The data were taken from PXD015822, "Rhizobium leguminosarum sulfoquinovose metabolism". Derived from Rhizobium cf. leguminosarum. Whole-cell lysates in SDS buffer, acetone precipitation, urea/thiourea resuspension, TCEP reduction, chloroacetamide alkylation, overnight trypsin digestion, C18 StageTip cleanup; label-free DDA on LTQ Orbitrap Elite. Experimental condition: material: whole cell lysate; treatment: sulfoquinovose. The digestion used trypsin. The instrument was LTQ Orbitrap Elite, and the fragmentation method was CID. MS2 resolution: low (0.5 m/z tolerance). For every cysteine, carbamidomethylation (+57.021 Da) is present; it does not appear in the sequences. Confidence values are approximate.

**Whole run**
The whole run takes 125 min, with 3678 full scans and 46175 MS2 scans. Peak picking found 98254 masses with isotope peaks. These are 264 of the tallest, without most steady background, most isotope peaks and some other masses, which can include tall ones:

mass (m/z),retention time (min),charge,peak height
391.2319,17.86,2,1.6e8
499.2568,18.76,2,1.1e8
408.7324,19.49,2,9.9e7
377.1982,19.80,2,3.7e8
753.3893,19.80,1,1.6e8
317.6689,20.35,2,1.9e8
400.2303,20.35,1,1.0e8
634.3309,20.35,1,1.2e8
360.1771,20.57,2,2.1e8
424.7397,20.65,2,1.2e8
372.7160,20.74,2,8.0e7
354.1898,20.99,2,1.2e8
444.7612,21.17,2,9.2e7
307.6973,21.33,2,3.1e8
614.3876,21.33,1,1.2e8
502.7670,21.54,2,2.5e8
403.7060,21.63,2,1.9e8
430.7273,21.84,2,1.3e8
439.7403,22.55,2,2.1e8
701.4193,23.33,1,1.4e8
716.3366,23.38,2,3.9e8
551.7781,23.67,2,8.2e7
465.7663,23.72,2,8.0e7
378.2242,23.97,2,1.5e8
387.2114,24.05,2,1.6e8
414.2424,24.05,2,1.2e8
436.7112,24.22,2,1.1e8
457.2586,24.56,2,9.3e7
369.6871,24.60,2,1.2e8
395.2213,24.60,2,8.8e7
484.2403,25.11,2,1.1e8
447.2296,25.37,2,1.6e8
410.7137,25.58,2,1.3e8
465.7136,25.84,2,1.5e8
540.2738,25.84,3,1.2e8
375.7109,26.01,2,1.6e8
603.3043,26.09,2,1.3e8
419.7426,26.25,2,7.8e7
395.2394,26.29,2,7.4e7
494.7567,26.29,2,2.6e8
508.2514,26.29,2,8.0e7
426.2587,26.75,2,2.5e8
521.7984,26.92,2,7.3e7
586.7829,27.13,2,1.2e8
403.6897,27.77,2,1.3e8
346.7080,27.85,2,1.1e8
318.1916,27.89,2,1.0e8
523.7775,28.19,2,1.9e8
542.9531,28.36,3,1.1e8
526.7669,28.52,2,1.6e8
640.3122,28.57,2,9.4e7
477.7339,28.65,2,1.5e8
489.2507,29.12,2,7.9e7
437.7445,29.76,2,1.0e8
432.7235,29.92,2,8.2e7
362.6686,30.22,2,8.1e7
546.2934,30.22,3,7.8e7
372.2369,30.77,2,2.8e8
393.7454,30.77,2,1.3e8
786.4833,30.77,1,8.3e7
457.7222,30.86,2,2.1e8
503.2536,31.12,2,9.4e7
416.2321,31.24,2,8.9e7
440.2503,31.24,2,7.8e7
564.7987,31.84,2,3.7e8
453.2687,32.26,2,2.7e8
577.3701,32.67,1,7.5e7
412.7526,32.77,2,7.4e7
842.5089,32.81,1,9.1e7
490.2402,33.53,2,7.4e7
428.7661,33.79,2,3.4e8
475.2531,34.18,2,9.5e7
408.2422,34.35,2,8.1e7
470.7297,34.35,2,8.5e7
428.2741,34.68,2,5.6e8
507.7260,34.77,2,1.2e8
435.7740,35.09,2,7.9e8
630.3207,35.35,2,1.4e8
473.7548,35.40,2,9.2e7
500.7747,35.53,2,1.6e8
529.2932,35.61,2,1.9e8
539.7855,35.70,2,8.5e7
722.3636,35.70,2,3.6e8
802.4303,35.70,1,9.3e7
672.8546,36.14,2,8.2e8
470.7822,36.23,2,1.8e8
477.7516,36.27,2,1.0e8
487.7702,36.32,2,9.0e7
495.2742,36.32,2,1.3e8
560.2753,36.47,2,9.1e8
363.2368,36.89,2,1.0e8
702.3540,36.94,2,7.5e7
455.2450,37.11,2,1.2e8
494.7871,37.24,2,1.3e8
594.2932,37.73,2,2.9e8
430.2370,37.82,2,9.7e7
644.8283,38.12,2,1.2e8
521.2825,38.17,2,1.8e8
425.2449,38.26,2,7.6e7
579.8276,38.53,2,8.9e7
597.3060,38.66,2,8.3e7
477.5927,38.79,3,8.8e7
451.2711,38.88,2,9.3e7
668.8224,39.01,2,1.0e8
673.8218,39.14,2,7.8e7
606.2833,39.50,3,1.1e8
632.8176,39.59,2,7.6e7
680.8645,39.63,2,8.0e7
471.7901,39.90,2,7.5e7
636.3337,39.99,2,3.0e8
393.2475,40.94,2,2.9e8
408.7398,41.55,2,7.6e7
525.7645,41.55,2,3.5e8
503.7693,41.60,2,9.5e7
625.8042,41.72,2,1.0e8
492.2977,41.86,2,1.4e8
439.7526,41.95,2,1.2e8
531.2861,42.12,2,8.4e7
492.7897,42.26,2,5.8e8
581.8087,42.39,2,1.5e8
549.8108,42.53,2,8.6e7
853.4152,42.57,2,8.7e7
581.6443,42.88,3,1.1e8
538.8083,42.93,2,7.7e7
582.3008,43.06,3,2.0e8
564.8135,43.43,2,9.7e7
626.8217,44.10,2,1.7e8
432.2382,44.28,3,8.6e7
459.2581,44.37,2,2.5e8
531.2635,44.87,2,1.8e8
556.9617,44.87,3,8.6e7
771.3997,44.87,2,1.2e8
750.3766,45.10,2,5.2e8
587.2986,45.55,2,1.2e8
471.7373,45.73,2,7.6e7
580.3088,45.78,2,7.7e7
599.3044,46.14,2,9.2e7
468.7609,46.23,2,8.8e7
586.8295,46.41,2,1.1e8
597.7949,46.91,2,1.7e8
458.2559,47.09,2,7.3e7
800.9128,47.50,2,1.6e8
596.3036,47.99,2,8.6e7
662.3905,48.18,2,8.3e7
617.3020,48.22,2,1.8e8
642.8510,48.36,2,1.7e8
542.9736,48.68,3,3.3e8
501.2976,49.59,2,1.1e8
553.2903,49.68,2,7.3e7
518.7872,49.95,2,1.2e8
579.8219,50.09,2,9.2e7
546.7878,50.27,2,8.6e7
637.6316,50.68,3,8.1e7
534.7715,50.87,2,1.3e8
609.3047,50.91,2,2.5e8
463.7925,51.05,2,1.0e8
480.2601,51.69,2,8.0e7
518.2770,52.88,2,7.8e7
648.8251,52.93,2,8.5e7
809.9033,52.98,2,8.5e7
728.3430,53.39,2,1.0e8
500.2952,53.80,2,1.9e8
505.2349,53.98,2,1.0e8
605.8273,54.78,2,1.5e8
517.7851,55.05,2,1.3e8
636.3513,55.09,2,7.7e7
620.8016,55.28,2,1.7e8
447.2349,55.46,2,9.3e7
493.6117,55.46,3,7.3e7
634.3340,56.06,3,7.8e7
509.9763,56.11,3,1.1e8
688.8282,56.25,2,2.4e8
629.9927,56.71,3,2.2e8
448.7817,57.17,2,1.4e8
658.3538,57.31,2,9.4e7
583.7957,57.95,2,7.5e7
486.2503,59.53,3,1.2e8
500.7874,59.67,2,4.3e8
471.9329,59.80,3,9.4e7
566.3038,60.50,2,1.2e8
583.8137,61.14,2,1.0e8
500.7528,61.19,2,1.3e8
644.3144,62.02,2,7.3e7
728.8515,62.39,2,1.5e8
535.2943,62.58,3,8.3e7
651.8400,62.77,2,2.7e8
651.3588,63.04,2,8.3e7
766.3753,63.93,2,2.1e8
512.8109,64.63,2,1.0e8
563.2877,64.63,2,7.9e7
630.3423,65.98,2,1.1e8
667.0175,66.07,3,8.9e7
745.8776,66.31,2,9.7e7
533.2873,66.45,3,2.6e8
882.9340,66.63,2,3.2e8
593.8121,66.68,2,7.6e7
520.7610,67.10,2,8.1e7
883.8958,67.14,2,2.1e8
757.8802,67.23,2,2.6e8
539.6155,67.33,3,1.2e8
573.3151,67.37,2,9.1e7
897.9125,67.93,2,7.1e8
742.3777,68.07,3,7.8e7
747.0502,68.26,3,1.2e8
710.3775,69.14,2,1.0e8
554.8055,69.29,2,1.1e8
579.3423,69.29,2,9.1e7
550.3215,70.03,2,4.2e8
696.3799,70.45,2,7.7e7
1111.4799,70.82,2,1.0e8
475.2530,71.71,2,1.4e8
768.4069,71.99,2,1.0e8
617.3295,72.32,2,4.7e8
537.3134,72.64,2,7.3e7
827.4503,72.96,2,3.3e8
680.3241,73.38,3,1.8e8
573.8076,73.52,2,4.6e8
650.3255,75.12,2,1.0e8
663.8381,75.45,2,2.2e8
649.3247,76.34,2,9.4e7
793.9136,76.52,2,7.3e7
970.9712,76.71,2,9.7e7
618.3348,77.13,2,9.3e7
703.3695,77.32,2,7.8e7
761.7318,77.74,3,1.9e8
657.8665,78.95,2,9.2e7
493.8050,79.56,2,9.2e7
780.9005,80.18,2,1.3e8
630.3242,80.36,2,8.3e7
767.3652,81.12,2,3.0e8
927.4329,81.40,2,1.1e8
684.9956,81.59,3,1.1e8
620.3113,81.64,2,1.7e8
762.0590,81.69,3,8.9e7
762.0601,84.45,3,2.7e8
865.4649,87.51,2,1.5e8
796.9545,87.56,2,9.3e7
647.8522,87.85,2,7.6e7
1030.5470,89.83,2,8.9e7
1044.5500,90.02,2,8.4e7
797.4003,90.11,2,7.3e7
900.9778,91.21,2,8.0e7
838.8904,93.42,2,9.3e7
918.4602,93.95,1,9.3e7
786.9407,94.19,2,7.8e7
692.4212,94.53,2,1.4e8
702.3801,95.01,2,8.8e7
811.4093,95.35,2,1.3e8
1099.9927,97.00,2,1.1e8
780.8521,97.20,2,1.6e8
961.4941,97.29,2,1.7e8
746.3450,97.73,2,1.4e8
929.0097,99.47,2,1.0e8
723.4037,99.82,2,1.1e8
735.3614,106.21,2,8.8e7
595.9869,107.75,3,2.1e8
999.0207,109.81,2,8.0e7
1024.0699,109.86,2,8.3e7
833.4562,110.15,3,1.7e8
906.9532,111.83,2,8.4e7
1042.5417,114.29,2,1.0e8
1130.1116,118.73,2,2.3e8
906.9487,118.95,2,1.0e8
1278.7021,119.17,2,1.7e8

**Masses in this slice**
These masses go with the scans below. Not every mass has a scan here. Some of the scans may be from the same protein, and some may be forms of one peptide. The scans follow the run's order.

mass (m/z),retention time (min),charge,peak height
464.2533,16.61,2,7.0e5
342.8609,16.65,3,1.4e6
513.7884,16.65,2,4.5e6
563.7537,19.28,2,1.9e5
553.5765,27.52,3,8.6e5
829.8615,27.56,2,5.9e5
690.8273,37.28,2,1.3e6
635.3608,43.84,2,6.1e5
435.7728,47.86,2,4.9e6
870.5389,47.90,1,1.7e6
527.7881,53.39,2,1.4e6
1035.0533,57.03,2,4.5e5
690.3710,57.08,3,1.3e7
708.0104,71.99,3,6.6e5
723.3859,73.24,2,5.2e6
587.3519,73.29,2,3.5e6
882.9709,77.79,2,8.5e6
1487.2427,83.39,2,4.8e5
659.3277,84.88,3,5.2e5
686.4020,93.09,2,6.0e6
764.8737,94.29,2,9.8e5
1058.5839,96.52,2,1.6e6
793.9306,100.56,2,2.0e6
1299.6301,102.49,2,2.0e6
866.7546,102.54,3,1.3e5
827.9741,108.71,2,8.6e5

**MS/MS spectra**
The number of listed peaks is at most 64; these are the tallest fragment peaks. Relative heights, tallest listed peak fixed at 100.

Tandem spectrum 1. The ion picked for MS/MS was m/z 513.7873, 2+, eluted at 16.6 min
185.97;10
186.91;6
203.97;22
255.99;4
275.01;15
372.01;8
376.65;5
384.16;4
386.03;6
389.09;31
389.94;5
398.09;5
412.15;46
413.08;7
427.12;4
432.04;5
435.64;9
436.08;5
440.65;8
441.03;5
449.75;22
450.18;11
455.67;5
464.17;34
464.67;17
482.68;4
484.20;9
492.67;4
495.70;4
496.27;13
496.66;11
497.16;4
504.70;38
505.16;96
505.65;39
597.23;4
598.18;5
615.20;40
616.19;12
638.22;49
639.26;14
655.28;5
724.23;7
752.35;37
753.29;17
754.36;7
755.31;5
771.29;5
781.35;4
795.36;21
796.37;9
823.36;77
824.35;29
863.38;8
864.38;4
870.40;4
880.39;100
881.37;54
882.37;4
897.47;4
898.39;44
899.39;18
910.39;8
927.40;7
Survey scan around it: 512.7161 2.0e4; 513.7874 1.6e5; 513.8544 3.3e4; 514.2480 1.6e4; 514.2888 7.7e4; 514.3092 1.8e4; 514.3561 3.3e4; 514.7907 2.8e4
Best match: VGVRPENAGK
Chance of being right: 99%
Assigned peaks:
  185.97 y2-H2O
  203.97 y2
  255.99 b3
  275.01 y3
  372.01 y4-NH3
  384.16 a4
  389.09 y4
  389.94 y4 M+1
  412.15 b4
  413.08 b4 M+1
  435.64 y8^2
  440.65 b9^2
  464.17 y9^2
  505.16 p-H2O^2
  505.65 p-NH3^2
  597.23 y6-H2O
  598.18 y6-NH3
  615.20 y6
  616.19 y6 M+1
  638.22 b6
  639.26 b6 M+1
  752.35 b7
  771.29 y7
  795.36 a8
  823.36 b8
  824.35 b8 M+1
  863.38 b9-NH3
  864.38 b9-NH3 M+1
  870.40 y8
  880.39 b9
  881.37 b9 M+1
  910.39 y9-NH3
  927.40 y9

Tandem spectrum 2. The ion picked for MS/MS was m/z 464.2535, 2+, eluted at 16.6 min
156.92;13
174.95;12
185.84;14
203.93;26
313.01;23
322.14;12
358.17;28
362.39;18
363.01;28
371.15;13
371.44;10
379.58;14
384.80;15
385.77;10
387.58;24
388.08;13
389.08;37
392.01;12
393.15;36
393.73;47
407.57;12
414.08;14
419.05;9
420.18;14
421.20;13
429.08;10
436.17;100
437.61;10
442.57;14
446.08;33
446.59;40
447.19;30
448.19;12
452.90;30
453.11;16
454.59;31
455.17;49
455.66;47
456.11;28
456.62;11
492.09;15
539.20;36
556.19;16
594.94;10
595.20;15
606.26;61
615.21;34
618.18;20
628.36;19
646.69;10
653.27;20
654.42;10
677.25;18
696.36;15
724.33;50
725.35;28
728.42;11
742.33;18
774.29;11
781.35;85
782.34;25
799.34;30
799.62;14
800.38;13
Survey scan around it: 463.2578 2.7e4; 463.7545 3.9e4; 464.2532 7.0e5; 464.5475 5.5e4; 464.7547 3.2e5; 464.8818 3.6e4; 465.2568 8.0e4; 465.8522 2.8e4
Compared with scan 1, this peptide measures about 99.07 Da lighter. Shared peaks include scan 1's y2, y4 and y6. Shifted by that mass: scan 1's b3 to 156.92 (b2 here), b4 to 313.01 (b3 here), b6 to 539.20 (b5 here), b7 to 653.27 (b6 here), b8 to 724.33 (b7 here).
Best match: GVRPENAGK
Chance of being right: 99%
Assigned peaks:
  156.92 b2
  203.93 y2
  313.01 b3
  389.08 y4
  393.15 b4-NH3
  436.17 y8^2
  455.17 p-H2O^2
  539.20 b5
  615.21 y6
  653.27 b6
  654.42 b6 M+1
  724.33 b7
  725.35 b7 M+1
  781.35 b8
  782.34 b8 M+1

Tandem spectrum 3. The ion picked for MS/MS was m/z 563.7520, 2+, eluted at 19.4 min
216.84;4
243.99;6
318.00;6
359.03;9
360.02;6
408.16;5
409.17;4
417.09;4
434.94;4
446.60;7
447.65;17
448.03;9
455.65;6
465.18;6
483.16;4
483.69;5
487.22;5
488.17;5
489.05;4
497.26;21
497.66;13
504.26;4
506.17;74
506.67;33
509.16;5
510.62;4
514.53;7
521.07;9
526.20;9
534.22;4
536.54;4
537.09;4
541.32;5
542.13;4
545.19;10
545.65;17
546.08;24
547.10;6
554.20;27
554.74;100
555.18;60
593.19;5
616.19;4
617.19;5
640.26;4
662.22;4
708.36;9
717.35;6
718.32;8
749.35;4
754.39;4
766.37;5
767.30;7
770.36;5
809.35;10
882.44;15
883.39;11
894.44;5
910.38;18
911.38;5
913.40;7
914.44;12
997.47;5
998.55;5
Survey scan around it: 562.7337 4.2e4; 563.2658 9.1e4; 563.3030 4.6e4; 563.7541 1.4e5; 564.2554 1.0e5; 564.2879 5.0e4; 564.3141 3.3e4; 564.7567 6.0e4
Best match: TDTTDQFGNK
Chance of being right: 98%
Assigned peaks:
  465.18 y4
  506.17 a5
  534.22 b5
  554.74 p-H2O^2
  593.19 y5
  662.22 b6
  708.36 y6
  809.35 y7 or b7
  910.38 y8
  911.38 y8 M+1

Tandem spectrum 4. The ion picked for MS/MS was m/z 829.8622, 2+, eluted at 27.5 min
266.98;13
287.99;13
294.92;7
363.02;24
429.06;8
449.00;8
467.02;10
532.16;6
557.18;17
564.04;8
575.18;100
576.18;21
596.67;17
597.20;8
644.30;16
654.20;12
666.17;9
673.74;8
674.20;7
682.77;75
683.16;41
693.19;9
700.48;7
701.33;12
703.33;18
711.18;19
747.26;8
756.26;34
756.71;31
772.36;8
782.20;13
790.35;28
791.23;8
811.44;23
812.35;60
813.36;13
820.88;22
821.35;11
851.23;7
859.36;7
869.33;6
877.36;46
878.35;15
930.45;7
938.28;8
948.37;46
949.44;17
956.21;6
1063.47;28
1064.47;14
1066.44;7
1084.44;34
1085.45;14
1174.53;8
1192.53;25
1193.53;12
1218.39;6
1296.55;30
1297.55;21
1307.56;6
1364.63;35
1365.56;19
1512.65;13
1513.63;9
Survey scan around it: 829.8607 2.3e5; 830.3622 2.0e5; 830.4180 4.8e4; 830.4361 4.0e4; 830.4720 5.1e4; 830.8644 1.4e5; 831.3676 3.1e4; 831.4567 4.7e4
Best match: FFGDEDASSKPDTDK
Chance of being right: 99%
Assigned peaks:
  266.98 a2
  363.02 y3
  467.02 b4
  532.16 y10^2
  557.18 y5-H2O
  575.18 y5
  576.18 y5 M+1
  596.67 y11^2
  654.20 y12^2
  673.74 y13-H2O^2
  682.77 y13^2
  693.19 b6-H2O
  703.33 y6
  711.18 b6
  747.26 y14-H2O^2
  756.26 y14^2
  772.36 y7-H2O
  782.20 b7
  790.35 y7
  791.23 y7 M+1
  820.88 p-H2O^2
  851.23 b8-H2O
  859.36 y8-H2O
  869.33 b8
  877.36 y8
  878.35 y8 M+1
  930.45 y9-H2O
  938.28 b9-H2O
  948.37 y9
  949.44 y9 M+1
  956.21 b9
  1063.47 y10
  1064.47 y10 M+1
  1066.44 b10-H2O
  1084.44 b10
  1085.45 b10 M+1
  1174.53 y11-H2O
  1192.53 y11
  1193.53 y11 M+1
  1296.55 b12
  1297.55 b12 M+1
  1307.56 y12
  1364.63 y13
  1365.56 y13 M+1
  1512.65 b14
  1513.63 b14 M+1

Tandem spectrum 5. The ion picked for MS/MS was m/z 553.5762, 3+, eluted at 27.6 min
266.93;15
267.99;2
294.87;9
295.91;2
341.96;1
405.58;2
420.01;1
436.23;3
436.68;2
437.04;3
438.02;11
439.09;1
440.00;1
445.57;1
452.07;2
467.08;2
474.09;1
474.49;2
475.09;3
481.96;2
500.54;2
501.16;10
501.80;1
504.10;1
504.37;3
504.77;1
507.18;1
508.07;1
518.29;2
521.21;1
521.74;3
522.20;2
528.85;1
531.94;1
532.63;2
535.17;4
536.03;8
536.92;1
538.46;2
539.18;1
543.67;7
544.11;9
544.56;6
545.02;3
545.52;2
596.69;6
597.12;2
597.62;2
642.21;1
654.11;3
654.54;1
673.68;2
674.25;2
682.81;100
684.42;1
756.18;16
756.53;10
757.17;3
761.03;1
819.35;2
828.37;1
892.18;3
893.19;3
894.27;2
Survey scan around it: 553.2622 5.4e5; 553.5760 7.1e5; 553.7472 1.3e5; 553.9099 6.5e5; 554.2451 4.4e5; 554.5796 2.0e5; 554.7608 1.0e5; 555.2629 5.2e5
Same neutral mass as scan 4, in a different charge state and at about the same time. The peaks in common include that scan's y11^2, y13^2 and y14^2.
Best match: FFGDEDASSKPDTDK
Chance of being right: 95%
Assigned peaks:
  294.87 b2
  596.69 y11^2
  682.81 y13^2
  756.18 y14^2

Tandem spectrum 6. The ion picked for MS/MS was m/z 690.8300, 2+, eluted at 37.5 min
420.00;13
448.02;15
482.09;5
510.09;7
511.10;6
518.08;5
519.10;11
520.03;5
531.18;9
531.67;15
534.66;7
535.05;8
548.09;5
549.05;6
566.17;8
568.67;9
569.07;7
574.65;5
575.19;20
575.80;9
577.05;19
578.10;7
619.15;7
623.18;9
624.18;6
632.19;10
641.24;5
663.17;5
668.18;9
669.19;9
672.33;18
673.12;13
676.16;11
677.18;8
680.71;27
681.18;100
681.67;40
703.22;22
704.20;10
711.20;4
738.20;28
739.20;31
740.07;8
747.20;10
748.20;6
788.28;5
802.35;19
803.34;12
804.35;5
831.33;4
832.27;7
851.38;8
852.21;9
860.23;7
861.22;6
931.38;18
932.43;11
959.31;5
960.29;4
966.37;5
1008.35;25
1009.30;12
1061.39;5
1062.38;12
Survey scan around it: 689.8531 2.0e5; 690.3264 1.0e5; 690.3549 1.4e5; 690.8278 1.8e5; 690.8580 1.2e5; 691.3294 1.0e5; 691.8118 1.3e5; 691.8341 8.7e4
Best match: not identified

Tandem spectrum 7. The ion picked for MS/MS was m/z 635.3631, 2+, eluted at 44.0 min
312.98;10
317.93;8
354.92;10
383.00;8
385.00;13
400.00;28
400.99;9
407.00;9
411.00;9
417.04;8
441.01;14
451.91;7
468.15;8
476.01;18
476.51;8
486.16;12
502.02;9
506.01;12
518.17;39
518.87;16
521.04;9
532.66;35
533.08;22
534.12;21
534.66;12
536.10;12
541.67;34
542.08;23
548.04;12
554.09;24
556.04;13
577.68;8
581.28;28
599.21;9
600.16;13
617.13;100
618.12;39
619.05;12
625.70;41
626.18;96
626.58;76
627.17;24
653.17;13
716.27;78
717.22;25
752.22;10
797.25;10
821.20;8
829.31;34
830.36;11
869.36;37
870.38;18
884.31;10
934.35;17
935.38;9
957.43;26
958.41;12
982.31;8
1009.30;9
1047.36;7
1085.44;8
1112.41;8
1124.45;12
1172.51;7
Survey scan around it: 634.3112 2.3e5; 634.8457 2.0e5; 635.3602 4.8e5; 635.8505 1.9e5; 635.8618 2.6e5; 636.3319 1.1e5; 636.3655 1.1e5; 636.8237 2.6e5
Best match: PSQQIVVTIER
Chance of being right: 99%
Assigned peaks:
  312.98 b3
  400.00 y3-NH3
  400.99 y3-NH3 M+1
  417.04 y3
  441.01 b4
  518.17 y4
  536.10 b5-H2O
  554.09 b5
  599.21 y5-H2O
  600.16 y5-NH3
  617.13 y5
  618.12 y5 M+1
  626.18 p-H2O^2
  653.17 b6
  716.27 y6
  717.22 y6 M+1
  752.22 b7
  829.31 y7
  830.36 y7 M+1
  957.43 y8
  958.41 y8 M+1
  1085.44 y9
  1172.51 y10

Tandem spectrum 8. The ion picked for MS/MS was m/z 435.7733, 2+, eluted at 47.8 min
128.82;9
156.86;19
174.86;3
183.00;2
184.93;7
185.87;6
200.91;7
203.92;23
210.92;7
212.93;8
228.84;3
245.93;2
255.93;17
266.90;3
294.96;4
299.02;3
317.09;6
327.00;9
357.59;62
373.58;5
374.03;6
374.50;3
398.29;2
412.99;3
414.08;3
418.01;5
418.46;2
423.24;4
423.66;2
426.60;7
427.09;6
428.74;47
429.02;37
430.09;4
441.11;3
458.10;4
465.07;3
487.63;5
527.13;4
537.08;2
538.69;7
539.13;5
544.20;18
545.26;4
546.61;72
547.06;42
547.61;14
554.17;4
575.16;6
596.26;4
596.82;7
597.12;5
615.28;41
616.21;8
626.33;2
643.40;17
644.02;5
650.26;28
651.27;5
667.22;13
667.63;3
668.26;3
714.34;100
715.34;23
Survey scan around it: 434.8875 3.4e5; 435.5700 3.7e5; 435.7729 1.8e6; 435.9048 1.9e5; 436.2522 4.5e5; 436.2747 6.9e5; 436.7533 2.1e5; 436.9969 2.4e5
Best match: GVVANLIGK
Chance of being right: 99%
Assigned peaks:
  128.82 a2 or y1-H2O
  156.86 b2
  203.92 y2
  255.93 b3
  317.09 y3
  327.00 b4
  357.59 y7^2
  441.11 b5
  527.13 y5-NH3
  537.08 b6-NH3
  544.20 y5
  545.26 y5 M+1
  554.17 b6
  615.28 y6
  616.21 y6 M+1
  650.26 b7-NH3
  651.27 b7-NH3 M+1
  667.22 b7
  714.34 y7
  715.34 y7 M+1

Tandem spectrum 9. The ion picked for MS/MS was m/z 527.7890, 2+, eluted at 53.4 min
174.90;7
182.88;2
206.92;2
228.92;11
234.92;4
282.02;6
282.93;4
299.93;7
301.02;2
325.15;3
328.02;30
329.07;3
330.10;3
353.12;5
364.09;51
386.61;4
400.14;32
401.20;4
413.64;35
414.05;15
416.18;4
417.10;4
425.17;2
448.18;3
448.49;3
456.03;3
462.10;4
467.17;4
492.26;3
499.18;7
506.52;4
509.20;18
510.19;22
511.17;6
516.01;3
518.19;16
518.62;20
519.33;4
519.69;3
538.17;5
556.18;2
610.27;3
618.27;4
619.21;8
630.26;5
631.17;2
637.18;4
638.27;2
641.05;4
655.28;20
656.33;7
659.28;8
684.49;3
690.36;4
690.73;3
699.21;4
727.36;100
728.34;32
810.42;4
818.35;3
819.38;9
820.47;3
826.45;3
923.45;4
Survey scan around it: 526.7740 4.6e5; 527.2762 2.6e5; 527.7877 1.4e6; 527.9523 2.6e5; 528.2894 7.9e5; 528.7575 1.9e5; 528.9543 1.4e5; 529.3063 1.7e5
Best match: LDVPMVPQR
Chance of being right: 99%
Assigned peaks:
  228.92 b2
  328.02 b3
  364.09 y6^2
  400.14 y3
  401.20 y3 M+1
  413.64 y7^2
  425.17 b4
  499.18 y4
  518.62 p-H2O^2
  538.17 b5-H2O
  556.18 b5
  630.26 y5
  631.17 y5 M+1
  637.18 b6-H2O
  638.27 b6-H2O M+1
  655.28 b6
  656.33 b6 M+1
  727.36 y6
  728.34 y6 M+1
  826.45 y7
  923.45 y8-H2O

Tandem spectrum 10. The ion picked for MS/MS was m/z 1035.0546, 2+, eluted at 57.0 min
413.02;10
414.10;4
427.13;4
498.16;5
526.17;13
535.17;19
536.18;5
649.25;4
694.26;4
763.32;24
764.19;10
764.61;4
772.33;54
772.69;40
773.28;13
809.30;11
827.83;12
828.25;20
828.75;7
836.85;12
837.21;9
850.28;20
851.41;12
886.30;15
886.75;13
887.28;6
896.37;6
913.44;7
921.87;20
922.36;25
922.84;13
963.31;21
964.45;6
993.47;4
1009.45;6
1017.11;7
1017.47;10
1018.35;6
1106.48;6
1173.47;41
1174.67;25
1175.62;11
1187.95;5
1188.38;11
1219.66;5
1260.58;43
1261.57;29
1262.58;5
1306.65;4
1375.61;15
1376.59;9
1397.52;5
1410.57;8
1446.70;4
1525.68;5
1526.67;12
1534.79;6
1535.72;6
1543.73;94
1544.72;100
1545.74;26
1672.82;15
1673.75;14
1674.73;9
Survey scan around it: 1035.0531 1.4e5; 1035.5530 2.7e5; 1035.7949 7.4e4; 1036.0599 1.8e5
Best match: IIAVEPADSPILSGGNPGPHK
Chance of being right: 99%
Assigned peaks:
  498.16 a5
  526.17 b5
  535.17 y5
  536.18 y5 M+1
  649.25 y6
  694.26 b7
  763.32 y8
  764.19 y8 M+1
  772.33 y16^2
  809.30 b8
  827.83 y17-H2O^2
  836.85 y17^2
  850.28 y9
  851.41 y9 M+1
  886.30 y18^2
  896.37 b9
  922.36 y19^2
  963.31 y10
  964.45 y10 M+1
  993.47 b10
  1106.48 b11
  1173.47 y12
  1174.67 y12 M+1
  1219.66 b12
  1260.58 y13
  1261.57 y13 M+1
  1306.65 b13
  1375.61 y14
  1376.59 y14 M+1
  1446.70 y15
  1525.68 y16-H2O
  1526.67 y16-NH3
  1534.79 b16
  1535.72 b16 M+1
  1543.73 y16
  1544.72 y16 M+1
  1672.82 y17
  1673.75 y17 M+1

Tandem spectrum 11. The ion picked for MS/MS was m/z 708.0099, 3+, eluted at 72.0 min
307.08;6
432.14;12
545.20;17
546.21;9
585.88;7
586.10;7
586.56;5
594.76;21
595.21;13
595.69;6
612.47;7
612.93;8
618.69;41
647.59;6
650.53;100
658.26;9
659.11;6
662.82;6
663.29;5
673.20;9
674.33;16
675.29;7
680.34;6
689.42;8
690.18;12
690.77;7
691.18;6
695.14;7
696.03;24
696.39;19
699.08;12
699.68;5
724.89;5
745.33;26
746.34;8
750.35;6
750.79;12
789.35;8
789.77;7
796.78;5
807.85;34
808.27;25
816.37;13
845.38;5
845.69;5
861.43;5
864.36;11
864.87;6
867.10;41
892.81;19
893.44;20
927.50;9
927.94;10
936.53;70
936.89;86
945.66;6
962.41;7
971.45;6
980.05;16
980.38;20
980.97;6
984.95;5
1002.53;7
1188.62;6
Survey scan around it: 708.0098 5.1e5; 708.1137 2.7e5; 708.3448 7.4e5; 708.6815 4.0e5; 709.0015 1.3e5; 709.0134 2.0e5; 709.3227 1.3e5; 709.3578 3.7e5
Best match: YSSGLDAIHTNFAAEIEAGR
Chance of being right: 99%
Assigned peaks:
  432.14 y4
  545.20 y5
  595.21 a6
  658.26 y12^2
  674.33 y6
  675.29 y6 M+1
  680.34 b13-H2O^2
  689.42 b13^2
  724.89 b14^2
  745.33 y7
  746.34 y7 M+1
  750.79 y14^2
  789.35 b15^2 or b8-H2O
  807.85 y15^2
  816.37 y8
  864.36 y16^2
  893.44 y17^2
  927.50 y18-H2O^2
  936.53 y18^2
  980.38 y19^2

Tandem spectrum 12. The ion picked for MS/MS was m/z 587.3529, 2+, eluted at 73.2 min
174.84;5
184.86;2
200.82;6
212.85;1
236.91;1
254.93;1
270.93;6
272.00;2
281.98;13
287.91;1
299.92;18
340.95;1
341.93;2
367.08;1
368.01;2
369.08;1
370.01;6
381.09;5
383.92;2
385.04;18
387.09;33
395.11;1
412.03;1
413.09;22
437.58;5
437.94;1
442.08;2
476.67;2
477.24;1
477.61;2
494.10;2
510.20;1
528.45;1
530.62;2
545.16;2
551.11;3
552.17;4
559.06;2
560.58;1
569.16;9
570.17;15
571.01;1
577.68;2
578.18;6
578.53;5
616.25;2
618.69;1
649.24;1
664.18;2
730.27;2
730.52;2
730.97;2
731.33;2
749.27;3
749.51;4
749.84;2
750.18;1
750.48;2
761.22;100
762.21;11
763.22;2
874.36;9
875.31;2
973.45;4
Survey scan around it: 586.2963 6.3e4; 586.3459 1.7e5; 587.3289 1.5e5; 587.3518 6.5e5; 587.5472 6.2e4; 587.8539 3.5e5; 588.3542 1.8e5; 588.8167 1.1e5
Best match: ISVIPLGGYVR
Chance of being right: 99%
Assigned peaks:
  174.84 y1
  200.82 b2
  281.98 b3-H2O
  299.92 b3
  381.09 y7^2
  385.04 a4
  413.09 b4
  437.58 y8^2
  530.62 y10^2
  551.11 y5
  578.18 p-H2O^2
  761.22 y7
  762.21 y7 M+1
  874.36 y8
  875.31 y8 M+1
  973.45 y9

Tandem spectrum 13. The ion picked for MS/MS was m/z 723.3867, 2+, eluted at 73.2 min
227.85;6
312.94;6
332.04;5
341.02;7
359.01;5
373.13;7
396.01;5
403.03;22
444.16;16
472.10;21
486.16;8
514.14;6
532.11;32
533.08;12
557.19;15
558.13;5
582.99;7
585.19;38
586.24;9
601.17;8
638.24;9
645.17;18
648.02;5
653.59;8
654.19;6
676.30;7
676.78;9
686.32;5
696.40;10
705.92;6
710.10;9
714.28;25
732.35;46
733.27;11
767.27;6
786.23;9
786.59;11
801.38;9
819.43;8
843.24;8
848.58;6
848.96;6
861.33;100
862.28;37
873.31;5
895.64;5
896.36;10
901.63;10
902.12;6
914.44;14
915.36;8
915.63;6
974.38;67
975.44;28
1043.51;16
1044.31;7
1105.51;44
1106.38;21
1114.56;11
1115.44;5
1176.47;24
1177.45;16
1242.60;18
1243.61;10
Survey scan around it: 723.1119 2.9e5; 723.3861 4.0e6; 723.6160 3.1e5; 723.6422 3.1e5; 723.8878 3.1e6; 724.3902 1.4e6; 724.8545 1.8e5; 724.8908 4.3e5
Best match: IGVAMIESLEAQGK
Chance of being right: 99%
Assigned peaks:
  332.04 y3
  341.02 b4
  403.03 y4
  444.16 a5
  472.10 b5
  514.14 y5-H2O
  532.11 y5
  533.08 y5 M+1
  557.19 a6
  585.19 b6
  586.24 b6 M+1
  638.24 y12^2
  645.17 y6
  686.32 a7
  696.40 b7-H2O
  732.35 y7
  733.27 y7 M+1
  801.38 b8
  843.24 y8-H2O
  861.33 y8
  862.28 y8 M+1
  896.36 b9-H2O
  914.44 b9
  915.36 b9 M+1
  974.38 y9
  975.44 y9 M+1
  1043.51 b10
  1044.31 b10 M+1
  1105.51 y10
  1106.38 y10 M+1
  1114.56 b11
  1115.44 b11 M+1
  1176.47 y11
  1177.45 y11 M+1
  1242.60 b12
  1243.61 b12 M+1

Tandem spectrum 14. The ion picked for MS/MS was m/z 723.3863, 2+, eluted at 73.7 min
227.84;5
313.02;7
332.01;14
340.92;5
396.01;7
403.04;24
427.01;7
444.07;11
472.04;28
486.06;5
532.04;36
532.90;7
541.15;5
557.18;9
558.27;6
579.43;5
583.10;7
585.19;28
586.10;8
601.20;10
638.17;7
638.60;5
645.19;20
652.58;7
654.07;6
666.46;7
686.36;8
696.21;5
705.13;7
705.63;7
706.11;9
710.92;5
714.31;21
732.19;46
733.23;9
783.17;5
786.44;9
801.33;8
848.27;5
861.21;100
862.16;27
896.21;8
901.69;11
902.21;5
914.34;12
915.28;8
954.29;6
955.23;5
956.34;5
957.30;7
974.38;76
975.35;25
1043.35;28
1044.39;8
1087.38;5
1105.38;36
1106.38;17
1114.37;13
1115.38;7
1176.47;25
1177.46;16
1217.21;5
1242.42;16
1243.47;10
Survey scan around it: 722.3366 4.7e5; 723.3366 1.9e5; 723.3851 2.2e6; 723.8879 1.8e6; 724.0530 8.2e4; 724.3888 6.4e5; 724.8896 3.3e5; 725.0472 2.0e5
Same precursor as scan 13. Shared peaks include scan 13's y5, y6, y7, y8, y9, y10, y11 and y12^2.
Best match: IGVAMIESLEAQGK
Chance of being right: 99%
Assigned peaks:
  313.02 a4
  332.01 y3
  340.92 b4
  403.04 y4
  444.07 a5
  472.04 b5
  532.04 y5
  532.90 y5 M+1
  557.18 a6
  585.19 b6
  586.10 b6 M+1
  638.17 y12^2
  645.19 y6
  696.21 b7-H2O
  732.19 y7
  733.23 y7 M+1
  783.17 b8-H2O
  801.33 b8
  861.21 y8
  862.16 y8 M+1
  914.34 b9
  915.28 b9 M+1
  956.34 y9-H2O
  957.30 y9-NH3
  974.38 y9
  975.35 y9 M+1
  1043.35 b10
  1044.39 b10 M+1
  1087.38 y10-H2O
  1105.38 y10
  1106.38 y10 M+1
  1114.37 b11
  1115.38 b11 M+1
  1176.47 y11
  1177.46 y11 M+1
  1242.42 b12
  1243.47 b12 M+1

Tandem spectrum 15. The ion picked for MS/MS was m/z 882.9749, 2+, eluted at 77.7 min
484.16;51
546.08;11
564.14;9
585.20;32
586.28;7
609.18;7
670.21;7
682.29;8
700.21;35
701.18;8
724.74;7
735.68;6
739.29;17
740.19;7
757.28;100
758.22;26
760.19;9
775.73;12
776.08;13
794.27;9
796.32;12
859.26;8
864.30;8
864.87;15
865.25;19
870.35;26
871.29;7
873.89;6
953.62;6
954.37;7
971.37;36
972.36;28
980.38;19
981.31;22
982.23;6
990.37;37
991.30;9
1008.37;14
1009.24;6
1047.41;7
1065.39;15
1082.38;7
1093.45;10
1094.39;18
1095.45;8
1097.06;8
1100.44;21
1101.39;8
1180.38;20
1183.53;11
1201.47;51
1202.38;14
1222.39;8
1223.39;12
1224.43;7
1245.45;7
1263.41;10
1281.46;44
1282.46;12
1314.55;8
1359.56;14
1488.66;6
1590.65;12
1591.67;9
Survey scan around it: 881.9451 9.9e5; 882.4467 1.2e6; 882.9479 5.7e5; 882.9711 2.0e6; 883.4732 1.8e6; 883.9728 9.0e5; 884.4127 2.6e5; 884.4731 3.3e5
Best match: IYSSITETIGDTPLVR
Chance of being right: 99%
Assigned peaks:
  484.16 y4
  546.08 b5-H2O
  564.14 b5
  585.20 y5
  586.28 y5 M+1
  682.29 y6-H2O
  700.21 y6
  701.18 y6 M+1
  739.29 y7-H2O
  757.28 y7
  758.22 y7 M+1
  794.27 b7
  870.35 y8
  871.29 y8 M+1
  873.89 p-H2O^2
  954.37 y9-NH3
  971.37 y9
  972.36 y9 M+1
  980.38 a9
  990.37 b9-H2O
  991.30 b9-H2O M+1
  1008.37 b9
  1009.24 b9 M+1
  1047.41 b10-H2O
  1065.39 b10
  1082.38 y10-H2O
  1100.44 y10
  1101.39 y10 M+1
  1180.38 b11
  1183.53 y11-H2O
  1201.47 y11
  1202.38 y11 M+1
  1263.41 b12-H2O
  1281.46 b12
  1282.46 b12 M+1
  1314.55 y12
  1488.66 y14
  1590.65 b15
  1591.67 b15 M+1

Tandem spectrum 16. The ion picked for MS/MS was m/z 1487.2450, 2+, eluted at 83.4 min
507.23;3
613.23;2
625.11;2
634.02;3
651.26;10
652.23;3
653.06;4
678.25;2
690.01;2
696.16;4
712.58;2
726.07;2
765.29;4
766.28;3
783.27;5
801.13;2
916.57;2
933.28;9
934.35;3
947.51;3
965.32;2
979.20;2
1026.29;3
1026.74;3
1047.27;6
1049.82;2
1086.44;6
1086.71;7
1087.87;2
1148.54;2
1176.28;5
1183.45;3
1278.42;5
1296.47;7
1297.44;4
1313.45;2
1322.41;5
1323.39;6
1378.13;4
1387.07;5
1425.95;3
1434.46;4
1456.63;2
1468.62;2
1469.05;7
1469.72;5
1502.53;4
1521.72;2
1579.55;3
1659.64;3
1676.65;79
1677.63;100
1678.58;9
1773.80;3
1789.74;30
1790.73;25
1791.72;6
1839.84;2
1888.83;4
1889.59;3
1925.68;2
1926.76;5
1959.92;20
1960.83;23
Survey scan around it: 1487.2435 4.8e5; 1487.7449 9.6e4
Best match: AEELASSLPDAVIPQQFENPANPEIHR as its M+1 isotope
Chance of being right: 99%
Assigned peaks:
  651.26 y5
  652.23 y5 M+1
  765.29 y6
  783.27 b8-H2O
  801.13 b8
  933.28 y8
  934.35 y8 M+1
  1047.27 y9
  1086.44 y19^2
  1176.28 y10
  1183.45 b12
  1278.42 b13-H2O
  1296.47 b13
  1297.44 b13 M+1
  1323.39 y11
  1434.46 y12-NH3
  1521.72 b15
  1579.55 y13
  1659.64 y14-NH3
  1676.65 y14
  1677.63 y14 M+1
  1789.74 y15
  1790.73 y15 M+1
  1888.83 y16
  1925.68 b18
  1959.92 y17
  1960.83 y17 M+1

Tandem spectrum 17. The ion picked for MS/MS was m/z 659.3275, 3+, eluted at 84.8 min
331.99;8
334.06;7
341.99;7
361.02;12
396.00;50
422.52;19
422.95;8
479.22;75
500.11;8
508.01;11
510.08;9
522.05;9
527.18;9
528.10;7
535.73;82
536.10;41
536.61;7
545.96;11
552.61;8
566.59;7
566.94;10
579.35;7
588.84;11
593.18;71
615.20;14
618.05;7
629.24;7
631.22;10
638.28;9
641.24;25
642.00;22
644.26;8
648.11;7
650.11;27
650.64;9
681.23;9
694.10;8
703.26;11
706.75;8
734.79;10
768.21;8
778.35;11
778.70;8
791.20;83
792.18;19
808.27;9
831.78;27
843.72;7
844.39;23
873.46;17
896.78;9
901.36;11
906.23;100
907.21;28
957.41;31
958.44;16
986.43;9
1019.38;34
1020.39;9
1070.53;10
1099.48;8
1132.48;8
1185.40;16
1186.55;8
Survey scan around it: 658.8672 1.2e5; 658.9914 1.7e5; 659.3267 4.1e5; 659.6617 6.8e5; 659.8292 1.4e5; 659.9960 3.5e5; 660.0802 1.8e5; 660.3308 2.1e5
Best match: NRPAELYLIDPWSMDR
Chance of being right: 99%
Assigned peaks:
  396.00 y6^2
  422.52 b7^2
  479.22 b8^2
  508.01 y4
  510.08 y8^2
  535.73 b9^2
  566.94 y9^2
  593.18 b10^2
  648.11 y10^2
  681.23 b6
  694.10 y5
  734.79 b12^2
  778.35 b13^2
  791.20 y6
  792.18 y6 M+1
  843.72 b14^2
  901.36 b15^2
  906.23 y7
  907.21 y7 M+1
  957.41 b8
  958.44 b8 M+1
  1019.38 y8
  1020.39 y8 M+1
  1070.53 b9
  1132.48 y9
  1185.40 b10
  1186.55 b10 M+1

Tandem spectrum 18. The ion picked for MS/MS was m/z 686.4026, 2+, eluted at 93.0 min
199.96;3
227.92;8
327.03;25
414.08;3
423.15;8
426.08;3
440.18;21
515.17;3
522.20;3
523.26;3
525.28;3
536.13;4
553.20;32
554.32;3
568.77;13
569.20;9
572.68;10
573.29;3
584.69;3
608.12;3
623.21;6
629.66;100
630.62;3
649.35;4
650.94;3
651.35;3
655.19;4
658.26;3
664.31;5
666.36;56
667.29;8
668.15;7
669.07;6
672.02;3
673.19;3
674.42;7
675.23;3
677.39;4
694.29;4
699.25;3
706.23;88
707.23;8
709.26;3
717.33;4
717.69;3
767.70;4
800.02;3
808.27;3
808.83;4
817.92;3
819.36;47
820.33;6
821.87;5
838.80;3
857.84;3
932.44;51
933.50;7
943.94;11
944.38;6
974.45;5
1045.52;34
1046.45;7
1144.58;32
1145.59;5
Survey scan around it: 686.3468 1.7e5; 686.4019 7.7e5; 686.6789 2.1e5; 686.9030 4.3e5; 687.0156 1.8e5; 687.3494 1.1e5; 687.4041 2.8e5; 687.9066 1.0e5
Best match: NIVIIIPSFAER
Chance of being right: 99%
Assigned peaks:
  199.96 a2
  227.92 b2
  327.03 b3
  423.15 b4-NH3
  440.18 b4
  522.20 y4
  525.28 a5
  553.20 b5
  554.32 b5 M+1
  572.68 y10^2
  629.66 y11^2
  649.35 b6-NH3
  666.36 b6
  667.29 b6 M+1
  677.39 p-H2O^2
  706.23 y6
  707.23 y6 M+1
  819.36 y7
  820.33 y7 M+1
  932.44 y8
  933.50 y8 M+1
  1045.52 y9
  1046.45 y9 M+1
  1144.58 y10
  1145.59 y10 M+1

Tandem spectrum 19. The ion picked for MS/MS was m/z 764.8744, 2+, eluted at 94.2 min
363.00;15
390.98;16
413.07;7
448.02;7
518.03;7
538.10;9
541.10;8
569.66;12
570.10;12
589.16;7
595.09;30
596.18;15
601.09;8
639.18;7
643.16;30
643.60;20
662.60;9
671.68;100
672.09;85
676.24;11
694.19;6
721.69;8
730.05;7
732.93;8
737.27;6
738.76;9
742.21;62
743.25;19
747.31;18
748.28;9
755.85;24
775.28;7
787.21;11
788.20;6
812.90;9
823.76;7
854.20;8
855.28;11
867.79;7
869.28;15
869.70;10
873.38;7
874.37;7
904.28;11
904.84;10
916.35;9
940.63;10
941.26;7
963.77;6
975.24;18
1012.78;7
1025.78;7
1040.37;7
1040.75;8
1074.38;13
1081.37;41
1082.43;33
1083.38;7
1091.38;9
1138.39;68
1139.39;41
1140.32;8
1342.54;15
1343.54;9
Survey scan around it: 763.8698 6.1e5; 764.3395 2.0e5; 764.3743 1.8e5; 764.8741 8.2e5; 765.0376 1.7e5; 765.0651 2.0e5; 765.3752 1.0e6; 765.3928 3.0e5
Best match: SVGFGPEIFGFTDR
Chance of being right: 90%
Alternative assignments: SVGFGPELFGFTDR, probability 10%
Assigned peaks (first sequence):
  363.00 a4
  390.98 y3 or b4
  448.02 b5
  538.10 y4
  541.10 y9^2
  570.10 y10^2
  595.09 y5
  596.18 y5 M+1
  643.16 y11^2
  671.68 y12^2
  721.69 y13^2
  742.21 y6
  743.25 y6 M+1
  755.85 p-H2O^2
  787.21 b8
  788.20 b8 M+1
  855.28 y7
  916.35 b9-H2O
  1081.37 y9
  1082.43 y9 M+1
  1138.39 y10
  1139.39 y10 M+1
  1342.54 y12
  1343.54 y12 M+1

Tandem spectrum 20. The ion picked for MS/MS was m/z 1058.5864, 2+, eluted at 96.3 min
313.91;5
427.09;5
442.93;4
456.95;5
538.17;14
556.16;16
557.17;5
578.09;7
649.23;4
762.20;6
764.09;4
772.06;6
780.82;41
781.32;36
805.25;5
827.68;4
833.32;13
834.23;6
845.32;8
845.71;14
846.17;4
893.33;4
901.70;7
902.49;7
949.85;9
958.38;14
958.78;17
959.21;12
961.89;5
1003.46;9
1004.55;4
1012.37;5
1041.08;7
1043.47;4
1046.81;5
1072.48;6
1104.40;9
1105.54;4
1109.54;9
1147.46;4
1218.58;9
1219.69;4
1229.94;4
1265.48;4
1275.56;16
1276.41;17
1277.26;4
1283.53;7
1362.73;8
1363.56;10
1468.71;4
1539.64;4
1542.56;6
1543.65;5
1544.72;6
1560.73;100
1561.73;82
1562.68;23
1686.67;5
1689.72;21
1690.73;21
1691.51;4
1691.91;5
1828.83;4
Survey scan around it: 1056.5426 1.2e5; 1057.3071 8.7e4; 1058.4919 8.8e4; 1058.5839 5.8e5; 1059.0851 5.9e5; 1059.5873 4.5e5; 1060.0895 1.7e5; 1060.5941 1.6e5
Best match: TVLIEPTSGNTGIALAFAAAAK
Chance of being right: 99%
Assigned peaks:
  427.09 b4
  538.17 b5-H2O
  556.16 b5
  557.17 b5 M+1
  578.09 y6
  649.23 y7
  762.20 y8
  780.82 y17^2
  833.32 y9
  834.23 y9 M+1
  845.71 y18^2
  958.78 y20^2
  1003.46 y11
  1004.55 y11 M+1
  1012.37 b10
  1104.40 y12
  1105.54 y12 M+1
  1218.58 y13
  1219.69 y13 M+1
  1265.48 b13-H2O
  1275.56 y14
  1283.53 b13
  1362.73 y15
  1560.73 y17
  1561.73 y17 M+1
  1689.72 y18
  1690.73 y18 M+1

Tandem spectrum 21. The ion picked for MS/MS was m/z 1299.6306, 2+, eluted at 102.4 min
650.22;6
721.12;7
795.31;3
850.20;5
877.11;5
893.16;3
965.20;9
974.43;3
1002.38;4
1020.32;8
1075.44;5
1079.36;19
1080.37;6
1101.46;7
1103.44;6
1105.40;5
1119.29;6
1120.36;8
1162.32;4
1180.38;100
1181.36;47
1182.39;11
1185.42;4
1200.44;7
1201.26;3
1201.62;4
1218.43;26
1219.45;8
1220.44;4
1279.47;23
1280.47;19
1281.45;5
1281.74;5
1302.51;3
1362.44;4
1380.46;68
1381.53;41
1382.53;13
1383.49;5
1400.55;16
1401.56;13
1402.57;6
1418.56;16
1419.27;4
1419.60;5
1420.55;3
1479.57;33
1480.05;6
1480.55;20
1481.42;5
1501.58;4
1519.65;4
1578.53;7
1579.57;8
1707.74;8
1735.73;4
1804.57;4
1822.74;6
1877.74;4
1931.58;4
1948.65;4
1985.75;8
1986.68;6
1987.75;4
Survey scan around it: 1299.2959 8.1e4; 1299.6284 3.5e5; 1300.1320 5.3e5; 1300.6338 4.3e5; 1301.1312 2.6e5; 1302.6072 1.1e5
Best match: ILDTGIYDEVVTVTNDEAFEQAR
Chance of being right: 99%
Assigned peaks:
  650.22 y5
  721.12 y6
  850.20 y7
  965.20 y8
  1002.38 b9-H2O
  1020.32 b9
  1079.36 y9
  1080.37 y9 M+1
  1101.46 b10-H2O
  1119.29 b10
  1162.32 y10-H2O
  1180.38 y10
  1181.36 y10 M+1
  1200.44 b11-H2O
  1201.26 b11-H2O M+1
  1218.43 b11
  1219.45 b11 M+1
  1279.47 y11
  1280.47 y11 M+1
  1302.51 b12-NH3
  1362.44 y12-H2O
  1380.46 y12
  1381.53 y12 M+1
  1400.55 b13-H2O
  1401.56 b13-H2O M+1
  1418.56 b13
  1479.57 y13
  1501.58 b14-H2O
  1519.65 b14
  1578.53 y14
  1579.57 y14 M+1
  1707.74 y15
  1822.74 y16
  1877.74 b17
  1948.65 b18
  1985.75 y17
  1986.68 y17 M+1

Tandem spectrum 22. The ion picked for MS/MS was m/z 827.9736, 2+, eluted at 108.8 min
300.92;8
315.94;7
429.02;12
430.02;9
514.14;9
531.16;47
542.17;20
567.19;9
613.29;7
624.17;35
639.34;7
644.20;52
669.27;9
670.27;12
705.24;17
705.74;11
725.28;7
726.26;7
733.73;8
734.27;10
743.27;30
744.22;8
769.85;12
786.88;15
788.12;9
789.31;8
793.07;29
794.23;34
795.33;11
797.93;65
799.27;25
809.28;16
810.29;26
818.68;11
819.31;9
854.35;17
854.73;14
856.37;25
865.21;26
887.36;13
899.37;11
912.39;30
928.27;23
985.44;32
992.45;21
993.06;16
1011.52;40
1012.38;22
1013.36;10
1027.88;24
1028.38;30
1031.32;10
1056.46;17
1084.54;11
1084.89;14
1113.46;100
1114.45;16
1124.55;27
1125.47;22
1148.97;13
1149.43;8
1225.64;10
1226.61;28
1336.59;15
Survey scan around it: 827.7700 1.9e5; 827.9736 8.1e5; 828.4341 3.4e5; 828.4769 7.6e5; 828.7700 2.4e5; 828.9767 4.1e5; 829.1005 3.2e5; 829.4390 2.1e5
Best match: MLALLGAELVLTEGPK
Chance of being right: 99%
Assigned peaks:
  300.92 y3
  315.94 b3
  429.02 b4 or y8^2
  514.14 y5-NH3 or a5
  531.16 y5
  542.17 b5
  644.20 y6
  670.27 b7
  705.74 y14^2
  725.28 y7-H2O
  743.27 y7
  744.22 y7 M+1
  799.27 b8
  856.37 y8
  912.39 b9
  985.44 y9
  1011.52 b10
  1012.38 b10 M+1
  1056.46 y10
  1113.46 y11
  1114.45 y11 M+1
  1124.55 b11
  1125.47 b11 M+1
  1225.64 b12
  1226.61 y12
  1336.59 b13-H2O

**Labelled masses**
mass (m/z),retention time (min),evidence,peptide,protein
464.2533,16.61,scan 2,GVRPENAGK,cysteine synthase (A0A4Q1U8M5)
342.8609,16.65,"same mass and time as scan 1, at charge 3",VGVRPENAGK,cysteine synthase (A0A4Q1U8M5)
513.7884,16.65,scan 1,VGVRPENAGK,cysteine synthase (A0A4Q1U8M5)
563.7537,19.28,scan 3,TDTTDQFGNK,rseP
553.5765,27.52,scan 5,FFGDEDASSKPDTDK,rseP
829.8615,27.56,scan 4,FFGDEDASSKPDTDK,rseP
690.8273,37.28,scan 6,unassigned,-
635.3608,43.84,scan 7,PSQQIVVTIER,rseP
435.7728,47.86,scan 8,GVVANLIGK,cysteine synthase (A0A4Q1U8M5)
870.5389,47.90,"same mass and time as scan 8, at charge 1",GVVANLIGK,cysteine synthase (A0A4Q1U8M5)
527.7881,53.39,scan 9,LDVPMVPQR,rseP
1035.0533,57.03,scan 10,IIAVEPADSPILSGGNPGPHK,cysteine synthase (A0A4Q1U8M5)
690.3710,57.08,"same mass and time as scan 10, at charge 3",IIAVEPADSPILSGGNPGPHK,cysteine synthase (A0A4Q1U8M5)
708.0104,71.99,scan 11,YSSGLDAIHTNFAAEIEAGR,Class I SAM-dependent methyltransferase (A0A7Y2R2D9)
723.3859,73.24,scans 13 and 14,IGVAMIESLEAQGK,a variant or close relative of cysteine synthase (A0A4Q1U8M5)
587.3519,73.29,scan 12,ISVIPLGGYVR,rseP
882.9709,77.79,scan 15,IYSSITETIGDTPLVR,cysteine synthase (A0A4Q1U8M5)
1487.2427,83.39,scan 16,AEELASSLPDAVIPQQFENPANPEIHR as its M+1 isotope,cysteine synthase (A0A4Q1U8M5)
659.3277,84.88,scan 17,NRPAELYLIDPWSMDR,Class I SAM-dependent methyltransferase (A0A7Y2R2D9)
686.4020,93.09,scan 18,NIVIIIPSFAER,cysteine synthase (A0A4Q1U8M5)
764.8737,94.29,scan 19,SVGFGPEIFGFTDR,rseP
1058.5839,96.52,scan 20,TVLIEPTSGNTGIALAFAAAAK,cysteine synthase (A0A4Q1U8M5)
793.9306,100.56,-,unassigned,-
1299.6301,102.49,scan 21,ILDTGIYDEVVTVTNDEAFEQAR,cysteine synthase (A0A4Q1U8M5)
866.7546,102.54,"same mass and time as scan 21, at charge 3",ILDTGIYDEVVTVTNDEAFEQAR,cysteine synthase (A0A4Q1U8M5)
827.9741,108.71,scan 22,MLALLGAELVLTEGPK,cysteine synthase (A0A4Q1U8M5)

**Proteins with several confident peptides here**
- Scans 1, 2, 8, 10, 13, 14, 15, 16, 18, 20, 21 and 22: 11 peptides of cysteine synthase (B5P46_04265, A0A4Q1U8M5, Rhizobium leguminosarum) or of its close relatives.
- Scans 3, 4, 5, 7, 9, 12 and 19: 6 peptides of Zinc metalloprotease (rseP, A0A7Y2R450, Rhizobium laguerreae). These scans cover residues 48-61, 68-93, 191-201 and 206-224 of its 377 residues.
- Scans 11 and 17: 2 peptides of Class I SAM-dependent methyltransferase (HLI17_07200, A0A7Y2R2D9, Rhizobium laguerreae). These scans cover residues 64-99 of its 201 residues.